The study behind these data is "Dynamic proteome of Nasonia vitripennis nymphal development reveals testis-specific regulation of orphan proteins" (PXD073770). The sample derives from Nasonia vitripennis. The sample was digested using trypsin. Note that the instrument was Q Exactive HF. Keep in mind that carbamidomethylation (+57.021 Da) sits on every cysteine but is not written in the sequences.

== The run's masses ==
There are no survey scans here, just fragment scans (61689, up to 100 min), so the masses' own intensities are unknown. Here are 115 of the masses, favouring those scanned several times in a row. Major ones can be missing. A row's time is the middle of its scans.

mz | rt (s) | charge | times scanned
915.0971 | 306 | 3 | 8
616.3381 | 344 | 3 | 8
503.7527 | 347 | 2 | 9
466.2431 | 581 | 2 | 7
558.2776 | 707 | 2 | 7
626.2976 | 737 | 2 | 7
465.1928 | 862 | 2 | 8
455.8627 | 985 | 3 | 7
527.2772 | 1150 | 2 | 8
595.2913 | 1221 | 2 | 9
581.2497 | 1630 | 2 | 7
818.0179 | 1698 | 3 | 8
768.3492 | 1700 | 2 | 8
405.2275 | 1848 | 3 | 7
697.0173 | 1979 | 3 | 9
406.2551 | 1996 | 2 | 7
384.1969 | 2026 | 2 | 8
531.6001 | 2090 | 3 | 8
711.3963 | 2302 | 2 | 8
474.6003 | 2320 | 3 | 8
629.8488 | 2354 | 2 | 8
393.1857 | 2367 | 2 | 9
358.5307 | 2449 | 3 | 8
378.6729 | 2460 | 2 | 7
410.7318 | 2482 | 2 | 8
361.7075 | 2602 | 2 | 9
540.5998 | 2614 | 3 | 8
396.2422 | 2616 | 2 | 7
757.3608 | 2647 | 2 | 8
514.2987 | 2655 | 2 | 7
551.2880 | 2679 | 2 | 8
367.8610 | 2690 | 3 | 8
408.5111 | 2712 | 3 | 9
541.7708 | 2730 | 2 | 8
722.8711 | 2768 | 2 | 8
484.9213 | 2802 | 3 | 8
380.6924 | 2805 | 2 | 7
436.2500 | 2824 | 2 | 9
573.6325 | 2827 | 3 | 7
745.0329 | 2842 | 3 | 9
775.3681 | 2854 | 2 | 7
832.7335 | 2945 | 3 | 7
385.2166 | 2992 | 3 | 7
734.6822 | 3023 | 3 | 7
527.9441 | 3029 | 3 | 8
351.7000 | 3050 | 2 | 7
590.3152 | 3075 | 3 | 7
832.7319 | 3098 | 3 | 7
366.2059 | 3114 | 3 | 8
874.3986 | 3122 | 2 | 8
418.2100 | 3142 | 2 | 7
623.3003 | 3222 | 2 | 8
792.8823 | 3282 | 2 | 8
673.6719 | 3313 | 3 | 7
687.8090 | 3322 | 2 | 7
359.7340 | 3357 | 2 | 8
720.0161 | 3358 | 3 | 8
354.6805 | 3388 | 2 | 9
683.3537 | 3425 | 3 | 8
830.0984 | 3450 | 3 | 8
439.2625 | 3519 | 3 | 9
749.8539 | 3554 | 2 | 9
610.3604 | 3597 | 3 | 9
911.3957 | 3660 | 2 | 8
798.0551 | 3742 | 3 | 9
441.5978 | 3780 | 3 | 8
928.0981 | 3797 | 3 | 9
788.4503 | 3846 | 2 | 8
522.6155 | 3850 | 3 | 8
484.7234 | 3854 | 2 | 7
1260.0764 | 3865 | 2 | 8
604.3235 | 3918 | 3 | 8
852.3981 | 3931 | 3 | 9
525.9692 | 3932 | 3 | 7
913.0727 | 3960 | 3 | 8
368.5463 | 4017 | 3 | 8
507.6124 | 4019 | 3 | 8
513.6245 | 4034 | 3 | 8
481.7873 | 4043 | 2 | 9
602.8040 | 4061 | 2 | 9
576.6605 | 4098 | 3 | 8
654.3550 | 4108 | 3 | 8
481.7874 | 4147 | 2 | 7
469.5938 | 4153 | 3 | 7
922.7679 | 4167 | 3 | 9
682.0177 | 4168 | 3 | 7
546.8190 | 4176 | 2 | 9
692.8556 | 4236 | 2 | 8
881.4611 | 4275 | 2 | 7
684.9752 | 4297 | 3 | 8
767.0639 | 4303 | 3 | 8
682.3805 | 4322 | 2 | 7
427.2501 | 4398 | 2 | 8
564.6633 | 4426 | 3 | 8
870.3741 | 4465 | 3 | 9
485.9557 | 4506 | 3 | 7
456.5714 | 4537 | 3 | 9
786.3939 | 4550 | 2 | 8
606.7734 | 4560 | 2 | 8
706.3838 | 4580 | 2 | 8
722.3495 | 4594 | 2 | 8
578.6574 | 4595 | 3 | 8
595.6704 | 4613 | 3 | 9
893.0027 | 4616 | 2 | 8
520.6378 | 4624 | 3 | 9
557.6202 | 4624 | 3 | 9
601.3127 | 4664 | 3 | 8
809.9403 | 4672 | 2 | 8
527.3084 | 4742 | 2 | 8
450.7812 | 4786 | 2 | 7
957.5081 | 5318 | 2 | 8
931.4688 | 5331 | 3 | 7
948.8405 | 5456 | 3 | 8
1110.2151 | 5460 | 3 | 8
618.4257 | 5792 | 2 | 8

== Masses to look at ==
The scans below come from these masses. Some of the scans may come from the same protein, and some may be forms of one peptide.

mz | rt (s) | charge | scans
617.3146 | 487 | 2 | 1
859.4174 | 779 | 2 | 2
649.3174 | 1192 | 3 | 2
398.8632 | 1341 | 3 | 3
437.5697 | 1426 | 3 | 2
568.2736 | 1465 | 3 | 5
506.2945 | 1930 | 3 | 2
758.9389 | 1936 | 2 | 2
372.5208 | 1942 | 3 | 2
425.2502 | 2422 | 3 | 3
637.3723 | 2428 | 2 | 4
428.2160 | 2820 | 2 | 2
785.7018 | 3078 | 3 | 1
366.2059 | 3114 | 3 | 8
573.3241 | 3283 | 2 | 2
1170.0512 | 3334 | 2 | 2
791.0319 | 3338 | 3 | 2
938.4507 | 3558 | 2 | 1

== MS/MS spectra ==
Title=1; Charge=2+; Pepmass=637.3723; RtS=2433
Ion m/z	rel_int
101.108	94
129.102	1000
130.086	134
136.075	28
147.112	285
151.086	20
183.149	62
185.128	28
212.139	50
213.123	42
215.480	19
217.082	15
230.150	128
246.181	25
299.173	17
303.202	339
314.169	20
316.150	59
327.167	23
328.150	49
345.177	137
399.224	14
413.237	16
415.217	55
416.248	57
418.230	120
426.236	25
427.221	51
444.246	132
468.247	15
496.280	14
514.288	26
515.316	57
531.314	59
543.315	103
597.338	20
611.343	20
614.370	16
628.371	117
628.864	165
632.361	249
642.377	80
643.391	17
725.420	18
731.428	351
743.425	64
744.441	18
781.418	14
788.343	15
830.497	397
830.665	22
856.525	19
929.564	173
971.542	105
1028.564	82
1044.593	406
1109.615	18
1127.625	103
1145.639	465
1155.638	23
Possible sequences:
- KTDVVVTIDGVK (prob. 99%)
Ions assigned: 101.108 (a1); 129.102 (y1-H2O); 130.086 (y1-NH3); 147.112 (y1); 212.139 (b2-H2O); 213.123 (b2-NH3); 217.082 (internal-TD); 230.150 (b2); 246.181 (y2); 303.202 (y3); 314.169 (internal-DVV); 316.150 (internal-TDV); 327.167 (b3-H2O); 328.150 (b3-NH3); 345.177 (b3); 413.237 (internal-DVVV); 415.217 (internal-TDVV); 416.248 (a4); 418.230 (y4); 426.236 (b4-H2O); 427.221 (b4-NH3); 444.246 (b4); 514.288 (y5-NH3); 515.316 (a5); 531.314 (y5); 543.315 (b5); 628.371 (prec-H2O++); 628.864 (prec-NH3++); 632.361 (y6); 642.377 (b6); 725.420 (b7-H2O); 731.428 (y7); 743.425 (b7); 830.497 (y8); 929.564 (y9); 971.542 (b9); 1028.564 (b10); 1044.593 (y10); 1109.615 (b11-H2O); 1127.625 (b11); 1145.639 (y11)

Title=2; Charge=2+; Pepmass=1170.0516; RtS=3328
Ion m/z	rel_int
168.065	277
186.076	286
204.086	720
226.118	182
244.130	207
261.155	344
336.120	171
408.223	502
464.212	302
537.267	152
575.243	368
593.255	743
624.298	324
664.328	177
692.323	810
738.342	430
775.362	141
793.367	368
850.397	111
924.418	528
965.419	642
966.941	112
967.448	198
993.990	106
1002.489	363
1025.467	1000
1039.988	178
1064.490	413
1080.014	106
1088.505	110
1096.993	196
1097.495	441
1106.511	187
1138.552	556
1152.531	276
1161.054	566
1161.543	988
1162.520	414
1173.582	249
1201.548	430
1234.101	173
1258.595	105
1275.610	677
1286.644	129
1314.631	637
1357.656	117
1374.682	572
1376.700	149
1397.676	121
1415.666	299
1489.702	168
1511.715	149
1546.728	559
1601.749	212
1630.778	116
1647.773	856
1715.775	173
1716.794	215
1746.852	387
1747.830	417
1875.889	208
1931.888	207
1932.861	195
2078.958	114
Possible sequences:
- YGDKEVTGDVHLTWNSEFNK (prob. 99%)
Ions assigned: 244.130 (y2-NH3); 261.155 (y2); 336.120 (b3); 408.223 (y3); 464.212 (b4); 537.267 (y4); 575.243 (b5-H2O); 593.255 (b5); 624.298 (y5); 664.328 (a6); 692.323 (b6); 738.342 (y6); 775.362 (b7-H2O); 793.367 (b7); 850.397 (b8); 924.418 (y7); 965.419 (b9); 993.990 (y17-NH3++); 1002.489 (y17++); 1025.467 (y8); 1039.988 (b18++); 1064.490 (b10); 1080.014 (y19-NH3++); 1088.505 (y19++); 1096.993 (b19++); 1097.495 (b19++ isotope); 1138.552 (y9); 1161.054 (prec-H2O++); 1161.543 (prec-NH3++); 1201.548 (b11); 1258.595 (y10-NH3); 1275.610 (y10); 1314.631 (b12); 1357.656 (y11-NH3); 1374.682 (y11); 1397.676 (b13-H2O); 1415.666 (b13); 1489.702 (y12); 1546.728 (y13); 1601.749 (b14); 1647.773 (y14); 1715.775 (b15); 1746.852 (y15); 1875.889 (y16); 1931.888 (b17); 2078.958 (b18)

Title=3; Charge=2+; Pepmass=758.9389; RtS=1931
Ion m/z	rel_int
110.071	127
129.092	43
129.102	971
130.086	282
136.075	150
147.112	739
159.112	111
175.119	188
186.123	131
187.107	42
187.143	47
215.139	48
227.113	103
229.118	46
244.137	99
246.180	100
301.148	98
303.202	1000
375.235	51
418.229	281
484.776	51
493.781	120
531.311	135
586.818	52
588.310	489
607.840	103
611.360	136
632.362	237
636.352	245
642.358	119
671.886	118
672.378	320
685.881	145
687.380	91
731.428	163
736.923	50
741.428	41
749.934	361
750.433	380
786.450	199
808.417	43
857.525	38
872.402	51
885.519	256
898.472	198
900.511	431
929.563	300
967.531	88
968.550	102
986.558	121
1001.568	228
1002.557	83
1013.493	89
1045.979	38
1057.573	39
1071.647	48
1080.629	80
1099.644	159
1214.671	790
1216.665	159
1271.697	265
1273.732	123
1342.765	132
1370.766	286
Relative to scan 1, the neutral mass is about 243.13 Da heavier. Recurring here: scan 1's y1, y2, y3, y4, y5, y6, y7 and y9. Shifted by that mass: scan 1's b3 to 588.310 (b5 here), b4 to 687.380 (b6 here), b5 to 786.450 (b7 here), b6 to 885.519 (b8 here), b7 to 986.558 (b9 here).
Possible sequences:
- SRKTDVVVTIDGVK (prob. 99%)
Ions assigned: 129.102 (y1-H2O); 130.086 (y1-NH3); 147.112 (y1); 187.143 (internal-TI-CO); 215.139 (internal-TI); 227.113 (b2-NH3); 229.118 (internal-ID); 244.137 (b2); 246.180 (y2); 303.202 (y3); 418.229 (y4); 484.776 (b9-H2O++); 493.781 (b9++); 531.311 (y5); 588.310 (b5); 607.840 (b11++); 632.362 (y6); 636.352 (b12++); 685.881 (b13++); 687.380 (b6); 731.428 (y7); 749.934 (prec-H2O++); 750.433 (prec-NH3++); 786.450 (b7); 885.519 (b8); 929.563 (y9); 968.550 (b9-H2O); 986.558 (b9); 1071.647 (a10); 1099.644 (b10); 1214.671 (b11); 1271.697 (b12); 1273.732 (y12); 1342.765 (a13); 1370.766 (b13)

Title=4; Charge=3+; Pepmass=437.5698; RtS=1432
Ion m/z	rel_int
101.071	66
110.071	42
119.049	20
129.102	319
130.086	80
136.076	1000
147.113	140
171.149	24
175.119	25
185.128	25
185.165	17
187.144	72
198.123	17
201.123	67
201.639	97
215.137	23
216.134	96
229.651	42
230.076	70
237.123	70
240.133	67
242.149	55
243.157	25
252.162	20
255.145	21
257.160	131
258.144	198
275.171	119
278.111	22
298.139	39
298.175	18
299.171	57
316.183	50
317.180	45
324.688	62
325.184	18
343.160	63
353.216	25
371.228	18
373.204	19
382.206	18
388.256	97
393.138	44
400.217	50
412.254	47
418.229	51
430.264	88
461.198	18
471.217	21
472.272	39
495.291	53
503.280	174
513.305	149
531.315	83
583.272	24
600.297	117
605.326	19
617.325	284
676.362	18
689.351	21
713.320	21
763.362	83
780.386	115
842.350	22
Possible sequences:
- SKTITYNDIQK (prob. 99%)
Ions assigned: 101.071 (imm(Q)); 129.102 (y1-H2O); 130.086 (y1-NH3); 136.076 (imm(Y)); 147.113 (y1); 187.144 (internal-TI-CO); 198.123 (b2-H2O); 215.137 (internal-TI); 216.134 (b2); 230.076 (internal-ND); 242.149 (internal-IQ); 257.160 (b5-H2O++); 258.144 (y2-NH3); 275.171 (y2); 278.111 (internal-YN); 299.171 (b3-H2O); 317.180 (b3); 343.160 (internal-NDI); 371.228 (y3-NH3); 388.256 (y3); 393.138 (internal-YND); 412.254 (b4-H2O); 430.264 (b4); 471.217 (internal-NDIQ); 503.280 (y4); 513.305 (b5-H2O); 531.315 (b5); 600.297 (y5-NH3); 617.325 (y5); 676.362 (b6-H2O); 763.362 (y6-NH3); 780.386 (y6)

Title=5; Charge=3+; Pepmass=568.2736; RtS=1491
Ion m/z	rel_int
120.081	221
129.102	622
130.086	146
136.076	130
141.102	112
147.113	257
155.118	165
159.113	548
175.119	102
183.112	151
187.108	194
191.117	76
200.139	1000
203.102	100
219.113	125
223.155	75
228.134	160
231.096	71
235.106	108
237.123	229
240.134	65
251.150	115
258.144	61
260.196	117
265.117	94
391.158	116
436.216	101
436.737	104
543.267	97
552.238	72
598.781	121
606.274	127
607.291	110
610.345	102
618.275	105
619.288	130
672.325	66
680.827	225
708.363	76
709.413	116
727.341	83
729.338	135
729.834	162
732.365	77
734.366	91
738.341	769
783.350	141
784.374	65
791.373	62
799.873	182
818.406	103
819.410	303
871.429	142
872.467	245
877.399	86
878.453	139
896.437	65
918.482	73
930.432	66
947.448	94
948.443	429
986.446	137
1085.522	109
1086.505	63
Possible sequences:
- NIDFQVDHKSENEK (prob. 99%)
Ions assigned: 120.081 (imm(F)); 129.102 (y1-H2O); 130.086 (y1-NH3); 147.113 (y1); 200.139 (a2); 228.134 (b2); 258.144 (y2-H2O); 391.158 (internal-DFQ); 436.216 (y7++); 543.267 (y9++); 598.781 (y10-NH3++); 606.274 (y5); 607.291 (y10++); 680.827 (y11++); 729.338 (y12-H2O++); 729.834 (y12-NH3++); 734.366 (y6); 738.341 (y12++); 871.429 (y7); 986.446 (y8); 1085.522 (y9)

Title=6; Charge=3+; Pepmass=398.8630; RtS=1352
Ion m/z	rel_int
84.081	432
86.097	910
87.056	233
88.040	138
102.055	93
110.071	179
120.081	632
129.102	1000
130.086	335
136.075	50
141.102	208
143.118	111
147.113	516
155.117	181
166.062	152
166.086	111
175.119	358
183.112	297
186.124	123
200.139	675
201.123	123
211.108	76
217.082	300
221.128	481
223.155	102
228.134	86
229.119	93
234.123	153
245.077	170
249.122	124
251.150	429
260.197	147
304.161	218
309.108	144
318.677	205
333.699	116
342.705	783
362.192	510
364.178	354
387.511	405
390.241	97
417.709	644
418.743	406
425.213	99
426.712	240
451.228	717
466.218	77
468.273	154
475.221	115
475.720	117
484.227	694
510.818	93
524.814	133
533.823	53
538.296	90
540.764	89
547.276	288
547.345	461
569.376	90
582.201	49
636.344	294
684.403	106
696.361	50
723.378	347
Possible sequences:
- NLDESGKFER (prob. 99%)
Ions assigned: 84.081 (imm(K-NH3)); 86.097 (imm(L/I)); 87.056 (a1); 88.040 (imm(D)); 102.055 (imm(E)); 120.081 (imm(F)); 175.119 (y1); 186.124 (internal-GK); 200.139 (a2); 201.123 (internal-LD-CO); 211.108 (b2-NH3); 217.082 (internal-ES); 228.134 (b2); 229.119 (internal-LD); 245.077 (internal-DE); 304.161 (y2); 318.677 (y5++); 362.192 (y6++); 417.709 (y7-H2O++); 426.712 (y7++); 451.228 (y3); 475.221 (y8-H2O++); 475.720 (y8-H2O++ isotope); 484.227 (y8++); 540.764 (y9++); 636.344 (y5); 723.378 (y6)

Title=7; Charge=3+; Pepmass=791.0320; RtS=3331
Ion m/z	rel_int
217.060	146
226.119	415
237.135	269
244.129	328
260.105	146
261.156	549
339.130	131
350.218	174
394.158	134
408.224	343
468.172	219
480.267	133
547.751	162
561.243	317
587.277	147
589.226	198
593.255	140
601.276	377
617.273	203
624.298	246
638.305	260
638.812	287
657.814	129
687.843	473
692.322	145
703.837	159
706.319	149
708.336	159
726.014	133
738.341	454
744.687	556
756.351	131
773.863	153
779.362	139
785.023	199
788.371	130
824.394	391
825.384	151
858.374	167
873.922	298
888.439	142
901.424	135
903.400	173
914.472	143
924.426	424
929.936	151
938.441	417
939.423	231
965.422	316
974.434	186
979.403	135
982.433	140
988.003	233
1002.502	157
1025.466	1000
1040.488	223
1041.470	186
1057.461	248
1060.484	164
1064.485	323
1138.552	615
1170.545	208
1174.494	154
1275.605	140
Possible sequences: no reliable match

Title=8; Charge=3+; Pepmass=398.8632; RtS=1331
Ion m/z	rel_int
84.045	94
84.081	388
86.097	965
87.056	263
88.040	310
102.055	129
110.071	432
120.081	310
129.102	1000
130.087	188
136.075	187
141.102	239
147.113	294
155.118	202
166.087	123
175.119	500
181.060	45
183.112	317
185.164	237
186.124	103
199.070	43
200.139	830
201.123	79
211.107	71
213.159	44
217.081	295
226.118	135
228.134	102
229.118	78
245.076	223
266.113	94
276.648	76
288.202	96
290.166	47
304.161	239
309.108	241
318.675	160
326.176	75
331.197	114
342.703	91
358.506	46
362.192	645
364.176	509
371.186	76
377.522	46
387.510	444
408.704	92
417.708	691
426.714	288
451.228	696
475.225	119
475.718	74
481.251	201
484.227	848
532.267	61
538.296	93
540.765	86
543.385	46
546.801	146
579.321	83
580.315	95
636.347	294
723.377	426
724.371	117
The same precursor as scan 6 and at about the same time. The peaks in common include scan 6's y3, y5, y5++, y6, y6++, y7++, y8++ and y9++.
Possible sequences:
- NLDESGKFER (prob. 99%)
Ions assigned: 84.045 (imm(E-H2O)); 84.081 (imm(K-NH3)); 86.097 (imm(L/I)); 87.056 (a1); 88.040 (imm(D)); 102.055 (imm(E)); 120.081 (imm(F)); 175.119 (y1); 186.124 (internal-GK); 199.070 (internal-ES-H2O); 200.139 (a2); 201.123 (internal-LD-CO); 211.107 (b2-NH3); 217.081 (internal-ES); 226.118 (y3++); 228.134 (b2); 229.118 (internal-LD); 245.076 (internal-DE); 290.166 (y4++); 304.161 (y2); 318.675 (y5++); 362.192 (y6++); 417.708 (y7-H2O++); 426.714 (y7++); 451.228 (y3); 475.225 (y8-H2O++); 475.718 (y8-NH3++); 484.227 (y8++); 540.765 (y9++); 579.321 (y4); 636.347 (y5); 723.377 (y6)

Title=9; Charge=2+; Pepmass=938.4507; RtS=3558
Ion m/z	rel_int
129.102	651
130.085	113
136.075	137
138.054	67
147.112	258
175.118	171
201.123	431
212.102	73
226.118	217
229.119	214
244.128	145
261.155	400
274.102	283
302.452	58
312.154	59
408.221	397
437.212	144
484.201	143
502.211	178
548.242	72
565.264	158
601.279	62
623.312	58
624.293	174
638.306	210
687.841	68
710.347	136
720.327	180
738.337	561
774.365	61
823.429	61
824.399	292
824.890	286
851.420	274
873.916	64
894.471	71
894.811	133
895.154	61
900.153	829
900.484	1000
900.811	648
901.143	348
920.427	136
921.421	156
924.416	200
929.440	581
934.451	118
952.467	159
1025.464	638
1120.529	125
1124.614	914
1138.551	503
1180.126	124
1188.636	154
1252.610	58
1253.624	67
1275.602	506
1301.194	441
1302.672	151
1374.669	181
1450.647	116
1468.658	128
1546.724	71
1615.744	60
Against scan 2, the neutral mass is about 463.20 Da lighter. Recurring here: that scan's y2, y3, y5, y7, y8, y10, y11 and y13. Shifted by that mass: that scan's b6 to 229.119 (b2 here), b9 to 502.211 (b5 here), b10 to 601.279 (b6 here), b11 to 738.337 (b7 here), b12 to 851.420 (b8 here).
Possible sequences:
- EVTGDVHLTWNSEFNK (prob. 99%)
Ions assigned: 129.102 (y1-H2O); 130.085 (y1-NH3); 147.112 (y1); 201.123 (a2); 229.119 (b2); 244.128 (y2-NH3); 261.155 (y2); 274.102 (internal-TGD); 312.154 (b3-H2O); 408.221 (y3); 484.201 (b5-H2O); 502.211 (b5); 601.279 (b6); 624.293 (y5); 638.306 (y10++); 687.841 (y11++); 710.347 (a7); 720.327 (b7-H2O); 738.337 (b7); 823.429 (a8); 851.420 (b8); 873.916 (y15++); 924.416 (y7); 929.440 (prec-H2O++); 934.451 (b9-H2O); 952.467 (b9); 1025.464 (y8); 1120.529 (b10-H2O); 1138.551 (b10); 1275.602 (y10); 1374.669 (y11); 1450.647 (b13-H2O); 1468.658 (b13); 1546.724 (y13); 1615.744 (b14)

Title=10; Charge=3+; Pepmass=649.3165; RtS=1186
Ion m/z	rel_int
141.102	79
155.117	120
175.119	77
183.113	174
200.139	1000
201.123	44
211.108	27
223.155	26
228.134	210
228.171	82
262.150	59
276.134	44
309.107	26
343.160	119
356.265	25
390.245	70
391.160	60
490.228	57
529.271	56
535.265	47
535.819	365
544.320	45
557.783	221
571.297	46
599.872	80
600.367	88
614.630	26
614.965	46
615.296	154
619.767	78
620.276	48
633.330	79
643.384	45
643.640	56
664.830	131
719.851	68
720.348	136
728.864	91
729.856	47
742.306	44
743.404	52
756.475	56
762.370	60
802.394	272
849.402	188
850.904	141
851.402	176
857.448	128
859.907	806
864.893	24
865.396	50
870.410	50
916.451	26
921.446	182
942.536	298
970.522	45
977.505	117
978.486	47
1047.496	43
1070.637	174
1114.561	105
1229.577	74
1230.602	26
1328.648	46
Against scan 5, this peptide measures about 243.13 Da heavier. Recurring here: that scan's b2. Moved by the same mass, divided by the ion's charge: scan 5's y1 to 390.245 (y3 here), y5 to 849.402 (y7 here), y6 to 977.505 (y8 here), y7 to 1114.561 (y9 here), y7++ to 557.783 (y9++ here).
Possible sequences:
- NIDFQVDHKSENEKSR (prob. 99%)
Ions assigned: 175.119 (y1); 200.139 (a2); 211.108 (b2-NH3); 228.134 (b2); 262.150 (y2); 276.134 (internal-FQ); 343.160 (b3); 390.245 (y3); 391.160 (internal-DFQ); 490.228 (b4); 535.265 (y13+++); 557.783 (y9++); 615.296 (y10++); 633.330 (y5); 643.640 (prec-NH3+++); 664.830 (y11++); 719.851 (y12-H2O++); 720.348 (y12-NH3++); 728.864 (y12++); 762.370 (y6); 802.394 (y13++); 849.402 (y7); 850.904 (y14-H2O++); 851.402 (y14-NH3++); 859.907 (y14++); 916.451 (y15++); 977.505 (y8); 1114.561 (y9); 1229.577 (y10); 1328.648 (y11)

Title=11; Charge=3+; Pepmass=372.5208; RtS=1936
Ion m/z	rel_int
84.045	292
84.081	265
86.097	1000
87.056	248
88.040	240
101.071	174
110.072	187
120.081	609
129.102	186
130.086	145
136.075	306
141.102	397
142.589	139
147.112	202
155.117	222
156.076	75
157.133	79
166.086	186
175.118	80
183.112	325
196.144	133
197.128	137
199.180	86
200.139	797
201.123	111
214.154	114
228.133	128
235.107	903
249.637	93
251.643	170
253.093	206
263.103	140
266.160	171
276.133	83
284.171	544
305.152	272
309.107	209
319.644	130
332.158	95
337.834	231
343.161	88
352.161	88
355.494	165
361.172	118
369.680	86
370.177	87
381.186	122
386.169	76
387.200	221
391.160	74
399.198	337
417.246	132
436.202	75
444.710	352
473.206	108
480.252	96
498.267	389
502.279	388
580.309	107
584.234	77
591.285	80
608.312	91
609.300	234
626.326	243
Relative to scan 5, the neutral mass is about 587.26 Da lighter. Shared peaks include that scan's b2 and y1. Shifted by that mass, divided by the ion's charge: that scan's y7 to 284.171 (y2 here), y7++ to 142.589 (y2++ here), y8 to 399.198 (y3 here), y9 to 498.267 (y4 here), y9++ to 249.637 (y4++ here).
Possible sequences:
- NIDFQVDHK (prob. 99%)
Ions assigned: 84.045 (imm(Q-NH3)); 84.081 (imm(K-NH3)); 86.097 (imm(L/I)); 87.056 (a1); 88.040 (imm(D)); 101.071 (imm(Q)); 110.072 (imm(H)); 120.081 (imm(F)); 129.102 (y1-H2O); 130.086 (y1-NH3); 142.589 (y2++); 147.112 (y1); 200.139 (a2); 228.133 (b2); 235.107 (internal-DF-CO); 249.637 (y4++); 253.093 (internal-DH); 263.103 (internal-DF); 266.160 (y2-H2O); 276.133 (internal-FQ); 284.171 (y2); 305.152 (y5-NH3++); 343.161 (b3); 352.161 (internal-VDH); 381.186 (y3-H2O); 387.200 (y6++); 391.160 (internal-DFQ); 399.198 (y3); 436.202 (y7-NH3++); 444.710 (y7++); 473.206 (b4-NH3); 480.252 (y4-H2O); 498.267 (y4); 608.312 (y5-H2O); 609.300 (y5-NH3); 626.326 (y5)

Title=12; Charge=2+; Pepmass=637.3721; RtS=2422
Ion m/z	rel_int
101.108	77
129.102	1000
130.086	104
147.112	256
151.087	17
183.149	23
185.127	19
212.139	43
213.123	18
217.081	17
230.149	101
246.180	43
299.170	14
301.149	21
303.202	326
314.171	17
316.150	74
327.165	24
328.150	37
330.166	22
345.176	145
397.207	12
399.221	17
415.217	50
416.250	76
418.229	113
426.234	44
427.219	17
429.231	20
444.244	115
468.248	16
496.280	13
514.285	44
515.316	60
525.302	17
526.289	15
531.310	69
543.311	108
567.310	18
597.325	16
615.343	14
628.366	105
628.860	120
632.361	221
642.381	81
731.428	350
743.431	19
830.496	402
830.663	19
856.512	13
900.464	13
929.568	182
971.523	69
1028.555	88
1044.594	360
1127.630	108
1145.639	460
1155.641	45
Same precursor as scan 1 and at about the same time. The peaks in common include scan 1's y4, y5, y6, y7, y8, y9, y10 and y11.
Possible sequences:
- KTDVVVTIDGVK (prob. 99%)
Ions assigned: 101.108 (a1); 129.102 (y1-H2O); 130.086 (y1-NH3); 147.112 (y1); 212.139 (b2-H2O); 213.123 (b2-NH3); 217.081 (internal-TD); 230.149 (b2); 246.180 (y2); 303.202 (y3); 314.171 (internal-DVV); 316.150 (internal-TDV); 327.165 (b3-H2O); 328.150 (b3-NH3); 330.166 (internal-TID); 345.176 (b3); 415.217 (internal-TDVV); 416.250 (a4); 418.229 (y4); 426.234 (b4-H2O); 427.219 (b4-NH3); 429.231 (internal-VTID); 444.244 (b4); 514.285 (y5-NH3); 515.316 (a5); 525.302 (b5-H2O); 526.289 (b5-NH3); 531.310 (y5); 543.311 (b5); 628.366 (prec-H2O++); 628.860 (prec-NH3++); 632.361 (y6); 642.381 (b6); 731.428 (y7); 743.431 (b7); 830.496 (y8); 856.512 (b8); 929.568 (y9); 1028.555 (b10); 1044.594 (y10); 1127.630 (b11); 1145.639 (y11)

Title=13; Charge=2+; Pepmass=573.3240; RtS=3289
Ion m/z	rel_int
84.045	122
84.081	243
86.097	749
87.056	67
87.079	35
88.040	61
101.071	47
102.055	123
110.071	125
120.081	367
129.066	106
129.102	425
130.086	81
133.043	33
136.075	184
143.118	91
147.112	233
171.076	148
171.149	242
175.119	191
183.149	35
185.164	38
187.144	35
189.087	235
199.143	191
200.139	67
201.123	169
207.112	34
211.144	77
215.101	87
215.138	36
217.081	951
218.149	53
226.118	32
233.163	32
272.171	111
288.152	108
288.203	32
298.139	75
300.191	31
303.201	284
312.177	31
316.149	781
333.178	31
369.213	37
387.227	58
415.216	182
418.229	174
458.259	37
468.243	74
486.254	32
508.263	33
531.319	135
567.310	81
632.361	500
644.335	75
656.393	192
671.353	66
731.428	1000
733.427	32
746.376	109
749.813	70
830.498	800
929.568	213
Compared with scan 12, the neutral mass is about 128.10 Da lighter. Shared peaks include that scan's y1, y3, y4, y5, y6, y7, y8 and y9. Shifted by that mass: that scan's b3 to 217.081 (b2 here), b4 to 316.149 (b3 here), b5 to 415.216 (b4 here).
Possible sequences:
- TDVVVTIDGVK (prob. 99%)
Ions assigned: 84.081 (imm(K-NH3)); 86.097 (imm(L/I)); 88.040 (imm(D)); 129.102 (y1-H2O); 130.086 (y1-NH3); 147.112 (y1); 171.149 (internal-VV-CO); 187.144 (internal-TI-CO); 189.087 (a2); 199.143 (internal-VV); 201.123 (internal-VT); 215.101 (internal-DV); 215.138 (internal-TI); 217.081 (b2); 288.152 (a3); 298.139 (b3-H2O); 300.191 (internal-VVT); 303.201 (y3); 316.149 (b3); 415.216 (b4); 418.229 (y4); 531.319 (y5); 632.361 (y6); 731.428 (y7); 830.498 (y8); 929.568 (y9)

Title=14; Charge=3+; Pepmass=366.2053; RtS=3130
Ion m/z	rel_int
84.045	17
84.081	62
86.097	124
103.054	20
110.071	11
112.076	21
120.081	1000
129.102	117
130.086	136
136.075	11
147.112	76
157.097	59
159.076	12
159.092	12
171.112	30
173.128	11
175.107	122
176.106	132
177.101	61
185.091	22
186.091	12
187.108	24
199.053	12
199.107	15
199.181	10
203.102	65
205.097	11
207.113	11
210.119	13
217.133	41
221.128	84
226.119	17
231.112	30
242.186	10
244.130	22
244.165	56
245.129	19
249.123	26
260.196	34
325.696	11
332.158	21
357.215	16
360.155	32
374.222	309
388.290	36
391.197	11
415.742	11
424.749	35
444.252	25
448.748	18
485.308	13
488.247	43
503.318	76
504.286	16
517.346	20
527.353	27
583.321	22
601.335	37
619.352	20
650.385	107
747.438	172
Possible sequences:
- FTTPFDKLK (prob. 99%)
Ions assigned: 84.081 (imm(K-NH3)); 86.097 (imm(L/I)); 120.081 (imm(F)); 129.102 (y1-H2O); 130.086 (y1-NH3); 147.112 (y1); 171.112 (internal-TP-CO); 175.107 (internal-TT-CO); 185.091 (internal-TT-H2O); 199.107 (internal-TP); 203.102 (internal-TT); 217.133 (internal-PF-CO); 221.128 (a2); 231.112 (b2-H2O); 242.186 (y2-H2O); 244.130 (internal-DK); 245.129 (internal-PF); 249.123 (b2); 260.196 (y2); 325.696 (y5++); 332.158 (b3-H2O); 360.155 (internal-PFD); 374.222 (y6++); 388.290 (y3); 391.197 (internal-FDK); 415.742 (y7-H2O++); 424.749 (y7++); 485.308 (y4-H2O); 488.247 (internal-PFDK); 503.318 (y4); 601.335 (internal-PFDKL); 650.385 (y5); 747.438 (y6)

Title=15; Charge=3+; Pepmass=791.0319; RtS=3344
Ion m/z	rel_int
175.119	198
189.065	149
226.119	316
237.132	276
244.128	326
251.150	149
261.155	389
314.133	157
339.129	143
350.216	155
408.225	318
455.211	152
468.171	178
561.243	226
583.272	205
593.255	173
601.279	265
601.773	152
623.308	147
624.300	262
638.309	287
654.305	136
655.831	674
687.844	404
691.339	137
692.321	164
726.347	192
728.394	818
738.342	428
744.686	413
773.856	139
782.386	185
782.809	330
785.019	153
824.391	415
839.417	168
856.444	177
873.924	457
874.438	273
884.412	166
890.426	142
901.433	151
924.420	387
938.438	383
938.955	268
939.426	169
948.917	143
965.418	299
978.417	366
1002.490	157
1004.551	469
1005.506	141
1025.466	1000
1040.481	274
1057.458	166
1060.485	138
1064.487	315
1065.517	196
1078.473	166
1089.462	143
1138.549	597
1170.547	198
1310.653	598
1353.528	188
Possible sequences: none found

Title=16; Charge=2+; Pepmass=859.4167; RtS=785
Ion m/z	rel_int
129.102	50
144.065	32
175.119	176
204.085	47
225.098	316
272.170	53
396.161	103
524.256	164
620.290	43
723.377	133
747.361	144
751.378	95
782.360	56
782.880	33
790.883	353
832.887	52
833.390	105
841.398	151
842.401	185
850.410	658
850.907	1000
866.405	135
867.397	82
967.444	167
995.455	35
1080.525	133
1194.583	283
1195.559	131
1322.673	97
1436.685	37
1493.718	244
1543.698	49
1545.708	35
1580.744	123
Compared with scan 8, the neutral mass is about 523.25 Da heavier. Shared peaks include that scan's y1 and y6. Moved by the same mass: that scan's b2 to 751.378 (b7 here).
Possible sequences:
- HSGNKNLDESGKFER (prob. 99%)
Ions assigned: 175.119 (y1); 225.098 (b2); 396.161 (b4); 524.256 (b5); 620.290 (b6-H2O); 723.377 (y6); 747.361 (y13++); 751.378 (b7); 782.360 (y14-NH3++); 790.883 (y14++); 850.410 (prec-H2O++); 850.907 (prec-NH3++); 866.405 (b8); 967.444 (y8); 995.455 (b9); 1080.525 (y9); 1194.583 (y10); 1322.673 (y11); 1436.685 (y12); 1493.718 (y13); 1543.698 (b14); 1580.744 (y14)

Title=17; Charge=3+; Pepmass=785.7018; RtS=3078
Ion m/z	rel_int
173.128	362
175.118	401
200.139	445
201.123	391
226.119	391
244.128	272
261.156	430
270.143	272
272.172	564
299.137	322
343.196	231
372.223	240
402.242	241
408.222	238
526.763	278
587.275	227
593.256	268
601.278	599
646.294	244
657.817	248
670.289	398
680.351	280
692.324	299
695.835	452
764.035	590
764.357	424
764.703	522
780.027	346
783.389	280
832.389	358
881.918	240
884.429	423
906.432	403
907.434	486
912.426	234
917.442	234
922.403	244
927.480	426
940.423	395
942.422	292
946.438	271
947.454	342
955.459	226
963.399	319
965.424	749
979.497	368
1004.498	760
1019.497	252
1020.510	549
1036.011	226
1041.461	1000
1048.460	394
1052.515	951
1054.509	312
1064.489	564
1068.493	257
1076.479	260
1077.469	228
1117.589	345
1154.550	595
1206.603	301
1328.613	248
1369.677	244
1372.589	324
Against scan 2, the neutral mass is about 15.99 Da heavier. Recurring here: that scan's b5, b6, b9, b10, y2 and y3. Shifted by that mass: that scan's y7 to 940.423, y8 to 1041.461, y9 to 1154.550.
Possible sequences:
- YGDKEVTGDVHLTW(+15.99)NSEFNK (prob. 70%)
- none of these (prob. 30%)
Ions assigned: 244.128 (y2-NH3); 261.156 (y2); 408.222 (y3); 593.256 (b5); 601.278 (b11++); 657.817 (b12++); 692.324 (b6); 695.835 (y11++); 780.027 (prec-NH3+++); 832.389 (y14++); 881.918 (y15++); 922.403 (y7-H2O); 940.423 (y7); 946.438 (y16++); 965.424 (b9); 1041.461 (y8); 1064.489 (b10); 1154.550 (y9)

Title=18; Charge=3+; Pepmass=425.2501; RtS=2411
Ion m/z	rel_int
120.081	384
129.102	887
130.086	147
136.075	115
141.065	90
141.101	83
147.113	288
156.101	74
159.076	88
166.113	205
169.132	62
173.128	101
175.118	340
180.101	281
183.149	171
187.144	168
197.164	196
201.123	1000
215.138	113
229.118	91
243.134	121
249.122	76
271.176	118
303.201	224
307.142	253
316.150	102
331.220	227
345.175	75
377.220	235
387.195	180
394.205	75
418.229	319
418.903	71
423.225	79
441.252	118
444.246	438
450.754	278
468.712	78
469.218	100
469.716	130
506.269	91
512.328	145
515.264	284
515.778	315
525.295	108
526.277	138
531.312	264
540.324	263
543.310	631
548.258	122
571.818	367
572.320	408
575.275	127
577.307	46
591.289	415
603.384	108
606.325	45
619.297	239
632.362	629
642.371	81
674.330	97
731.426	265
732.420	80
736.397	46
Same neutral mass as scan 12, in a different charge state and at about the same time. The peaks in common include that scan's b5, b6, y1, y3, y4, y5, y6 and y7.
Possible sequences:
- KTDVVVTIDGVK (prob. 99%)
Ions assigned: 129.102 (y1-H2O); 130.086 (y1-NH3); 147.113 (y1); 303.201 (y3); 316.150 (internal-TDV); 345.175 (b3); 418.229 (y4); 444.246 (b4); 506.269 (b10-NH3++); 525.295 (b5-H2O); 526.277 (b5-NH3); 531.312 (y5); 543.310 (b5); 632.362 (y6); 642.371 (b6); 731.426 (y7)

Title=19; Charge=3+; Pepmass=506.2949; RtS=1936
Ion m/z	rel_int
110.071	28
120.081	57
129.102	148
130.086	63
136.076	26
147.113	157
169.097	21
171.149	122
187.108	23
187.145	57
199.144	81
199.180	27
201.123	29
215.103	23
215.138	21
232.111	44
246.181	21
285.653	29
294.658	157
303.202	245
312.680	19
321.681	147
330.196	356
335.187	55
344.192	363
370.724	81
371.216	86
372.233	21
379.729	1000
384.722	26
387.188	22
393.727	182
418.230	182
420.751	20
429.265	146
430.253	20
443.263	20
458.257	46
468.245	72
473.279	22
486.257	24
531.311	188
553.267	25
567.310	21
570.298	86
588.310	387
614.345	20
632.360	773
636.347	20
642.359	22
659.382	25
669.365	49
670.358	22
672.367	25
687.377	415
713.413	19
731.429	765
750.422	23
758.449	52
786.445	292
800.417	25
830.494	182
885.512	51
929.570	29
Same neutral mass as scan 3, in a different charge state and at about the same time. Recurring here: scan 3's y1, y2, y3, y4, y5, y6, y7 and y9.
Possible sequences:
- SRKTDVVVTIDGVK (prob. 99%)
Ions assigned: 129.102 (y1-H2O); 130.086 (y1-NH3); 147.113 (y1); 171.149 (internal-VV-CO); 187.108 (internal-DV-CO); 187.145 (internal-TI-CO); 199.144 (internal-VV); 201.123 (internal-VT); 215.103 (internal-DV); 215.138 (internal-TI); 246.181 (y2); 285.653 (b5-H2O++); 294.658 (b5++); 303.202 (y3); 335.187 (b6-H2O++); 344.192 (b6++); 372.233 (b3); 384.722 (b7-H2O++); 387.188 (internal-TIDG); 393.727 (b7++); 418.230 (y4); 443.263 (b8++); 473.279 (b4); 531.311 (y5); 570.298 (b5-H2O); 588.310 (b5); 614.345 (y6-H2O); 632.360 (y6); 636.347 (b12++); 659.382 (a6); 669.365 (b6-H2O); 687.377 (b6); 713.413 (y7-H2O); 731.429 (y7); 758.449 (a7); 786.445 (b7); 830.494 (y8); 885.512 (b8); 929.570 (y9)

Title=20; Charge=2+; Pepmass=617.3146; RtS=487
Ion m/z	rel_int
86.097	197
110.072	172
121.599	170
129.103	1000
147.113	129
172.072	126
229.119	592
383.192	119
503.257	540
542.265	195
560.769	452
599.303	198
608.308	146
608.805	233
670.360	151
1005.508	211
Possible sequences:
- LDATYKHSGNK (prob. 99%)
Ions assigned: 86.097 (imm(L/I)); 110.072 (imm(H)); 129.103 (y1-H2O); 147.113 (y1); 172.072 (internal-GN); 229.119 (b2); 383.192 (b4-H2O); 503.257 (y9++); 542.265 (y5); 560.769 (y10++); 608.308 (prec-H2O++); 608.805 (prec-NH3++); 670.360 (y6); 1005.508 (y9)

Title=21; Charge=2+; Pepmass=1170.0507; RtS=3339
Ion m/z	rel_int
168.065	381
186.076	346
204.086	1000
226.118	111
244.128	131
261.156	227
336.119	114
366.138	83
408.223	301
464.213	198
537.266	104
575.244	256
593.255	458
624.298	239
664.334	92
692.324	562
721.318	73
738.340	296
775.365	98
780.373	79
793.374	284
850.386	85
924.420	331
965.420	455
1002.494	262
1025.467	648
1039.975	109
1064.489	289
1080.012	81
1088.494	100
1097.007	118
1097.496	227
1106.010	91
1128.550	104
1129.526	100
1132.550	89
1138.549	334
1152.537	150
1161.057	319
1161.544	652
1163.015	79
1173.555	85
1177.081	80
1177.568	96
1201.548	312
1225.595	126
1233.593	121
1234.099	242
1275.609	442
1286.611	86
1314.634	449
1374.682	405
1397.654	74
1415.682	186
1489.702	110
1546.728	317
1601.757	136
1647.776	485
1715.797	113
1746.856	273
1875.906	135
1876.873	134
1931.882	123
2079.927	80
Same precursor as scan 2 and at about the same time. Recurring here: that scan's y9, y10, y11, y12, y13, y14, y15 and y17++.
Possible sequences:
- YGDKEVTGDVHLTWNSEFNK (prob. 99%)
Ions assigned: 244.128 (y2-NH3); 261.156 (y2); 336.119 (b3); 408.223 (y3); 464.213 (b4); 537.266 (y4); 575.244 (b5-H2O); 593.255 (b5); 624.298 (y5); 664.334 (a6); 692.324 (b6); 721.318 (y6-NH3); 738.340 (y6); 775.365 (b7-H2O); 793.374 (b7); 850.386 (b8); 924.420 (y7); 965.420 (b9); 1002.494 (y17++); 1025.467 (y8); 1039.975 (b18++); 1064.489 (b10); 1080.012 (y19-NH3++); 1088.494 (b19-NH3++); 1138.549 (y9); 1161.544 (prec-NH3++); 1173.555 (a11); 1201.548 (b11); 1275.609 (y10); 1314.634 (b12); 1374.682 (y11); 1415.682 (b13); 1489.702 (y12); 1546.728 (y13); 1601.757 (b14); 1647.776 (y14); 1715.797 (b15); 1746.856 (y15); 1931.882 (b17)

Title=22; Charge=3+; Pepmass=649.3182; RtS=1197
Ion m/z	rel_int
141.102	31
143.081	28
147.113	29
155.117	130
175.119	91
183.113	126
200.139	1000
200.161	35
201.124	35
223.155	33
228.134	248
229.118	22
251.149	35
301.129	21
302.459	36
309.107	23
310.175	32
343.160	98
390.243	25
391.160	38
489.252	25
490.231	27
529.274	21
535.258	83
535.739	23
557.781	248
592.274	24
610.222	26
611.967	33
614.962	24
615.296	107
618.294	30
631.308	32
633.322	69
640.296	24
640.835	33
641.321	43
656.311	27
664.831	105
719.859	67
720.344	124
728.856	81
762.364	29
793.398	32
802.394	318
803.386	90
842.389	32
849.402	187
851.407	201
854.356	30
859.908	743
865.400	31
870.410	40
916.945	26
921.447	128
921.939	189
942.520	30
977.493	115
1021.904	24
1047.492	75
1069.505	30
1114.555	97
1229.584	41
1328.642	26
Same precursor as scan 10 and at about the same time. Shared peaks include scan 10's y9++, y10, y10++, y11, y11++, y12++, y13++ and y14++.
Possible sequences:
- NIDFQVDHKSENEKSR (prob. 99%)
Ions assigned: 175.119 (y1); 200.139 (a2); 201.124 (internal-ID-CO); 228.134 (b2); 229.118 (internal-ID); 343.160 (b3); 390.243 (y3); 391.160 (internal-DFQ); 489.252 (y8++); 490.231 (b4); 557.781 (y9++); 615.296 (y10++); 618.294 (b5); 633.322 (y5); 656.311 (y11-NH3++); 664.831 (y11++); 719.859 (y12-H2O++); 720.344 (y12-NH3++); 728.856 (y12++); 762.364 (y6); 793.398 (y13-H2O++); 802.394 (y13++); 849.402 (y7); 851.407 (y14-NH3++); 859.908 (y14++); 977.493 (y8); 1114.555 (y9); 1229.584 (y10); 1328.642 (y11)

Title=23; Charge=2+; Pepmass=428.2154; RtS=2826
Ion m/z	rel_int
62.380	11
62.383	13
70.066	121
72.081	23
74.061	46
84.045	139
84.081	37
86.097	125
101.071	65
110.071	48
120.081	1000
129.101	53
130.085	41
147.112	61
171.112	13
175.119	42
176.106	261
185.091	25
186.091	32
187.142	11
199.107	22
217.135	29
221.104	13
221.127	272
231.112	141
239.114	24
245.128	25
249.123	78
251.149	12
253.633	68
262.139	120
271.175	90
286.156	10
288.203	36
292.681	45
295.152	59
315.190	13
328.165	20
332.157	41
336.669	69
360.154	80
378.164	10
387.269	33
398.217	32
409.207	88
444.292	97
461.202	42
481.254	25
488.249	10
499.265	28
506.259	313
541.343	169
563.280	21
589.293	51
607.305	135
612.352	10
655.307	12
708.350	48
Against scan 14, the neutral mass is about 241.18 Da lighter. Shared peaks include that scan's b2 and y1. Shifted by that mass, divided by the ion's charge: that scan's y4 to 262.139 (y2 here), y5 to 409.207 (y3 here), y6 to 506.259 (y4 here), y6++ to 253.633 (y4++ here).
Possible sequences:
- FTTPFDK (prob. 99%)
Ions assigned: 70.066 (imm(P)); 74.061 (imm(T)); 84.081 (imm(K-NH3)); 120.081 (imm(F)); 129.101 (y1-H2O); 130.085 (y1-NH3); 147.112 (y1); 171.112 (internal-TP-CO); 199.107 (internal-TP); 217.135 (internal-PF-CO); 221.127 (a2); 231.112 (b2-H2O); 245.128 (internal-PF); 249.123 (b2); 253.633 (y4++); 262.139 (y2); 295.152 (y5-H2O++); 332.157 (b3-H2O); 360.154 (internal-PFD); 409.207 (y3); 461.202 (internal-TPFD); 488.249 (y4-H2O); 506.259 (y4); 589.293 (y5-H2O); 607.305 (y5); 708.350 (y6)
Probably co-isolated: FLHTLQPGVIR (3+), giving 175.119 (y1); 288.203 (y2); 387.269 (y3); 398.217 (b3); 444.292 (y4); 499.265 (b4); 541.343 (y5); 612.352 (b5)

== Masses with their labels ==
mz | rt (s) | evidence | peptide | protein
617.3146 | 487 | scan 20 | LDATYKHSGNK | Apolipophorins (A0A7M7G5E8)
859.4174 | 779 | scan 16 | HSGNKNLDESGKFER | Apolipophorins (A0A7M7G5E8)
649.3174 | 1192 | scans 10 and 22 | NIDFQVDHKSENEKSR | Apolipophorins (A0A7M7G5E8)
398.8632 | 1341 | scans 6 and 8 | NLDESGKFER | Apolipophorins (A0A7M7G5E8)
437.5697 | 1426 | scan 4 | SKTITYNDIQK | Apolipophorins (A0A7M7G5E8)
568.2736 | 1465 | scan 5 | NIDFQVDHKSENEK | Apolipophorins (A0A7M7G5E8)
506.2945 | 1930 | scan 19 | SRKTDVVVTIDGVK | Apolipophorins (A0A7M7G5E8)
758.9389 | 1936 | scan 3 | SRKTDVVVTIDGVK | Apolipophorins (A0A7M7G5E8)
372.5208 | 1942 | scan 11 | NIDFQVDHK | Apolipophorins (A0A7M7G5E8)
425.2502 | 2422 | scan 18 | KTDVVVTIDGVK | Apolipophorins (A0A7M7G5E8)
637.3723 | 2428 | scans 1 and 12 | KTDVVVTIDGVK | Apolipophorins (A0A7M7G5E8)
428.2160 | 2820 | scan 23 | FTTPFDK | Apolipophorins (A0A7M7G5E8)
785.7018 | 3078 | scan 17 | YGDKEVTGDVHLTW(+15.99)NSEFNK (uncertain) | Apolipophorins (A0A7M7G5E8), if the peptide is right
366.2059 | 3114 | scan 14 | FTTPFDKLK | Apolipophorins (A0A7M7G5E8)
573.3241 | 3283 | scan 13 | TDVVVTIDGVK | Apolipophorins (A0A7M7G5E8)
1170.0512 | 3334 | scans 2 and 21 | YGDKEVTGDVHLTWNSEFNK | Apolipophorins (A0A7M7G5E8)
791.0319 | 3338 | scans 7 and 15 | unknown | -
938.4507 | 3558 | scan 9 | EVTGDVHLTWNSEFNK | Apolipophorins (A0A7M7G5E8)

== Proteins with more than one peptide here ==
- Scans 1, 2, 3, 4, 5, 6, 8, 9, 10, 11, 12, 13, 14, 16, 18, 19, 20, 21, 22 and 23: 14 peptides of Apolipophorins (100120378, A0A7M7G5E8). These scans cover residues 1738-1748, 1751-1771, 1810-1829 and 1836-1872 of its 3385 residues. Scan 17 may belong here too.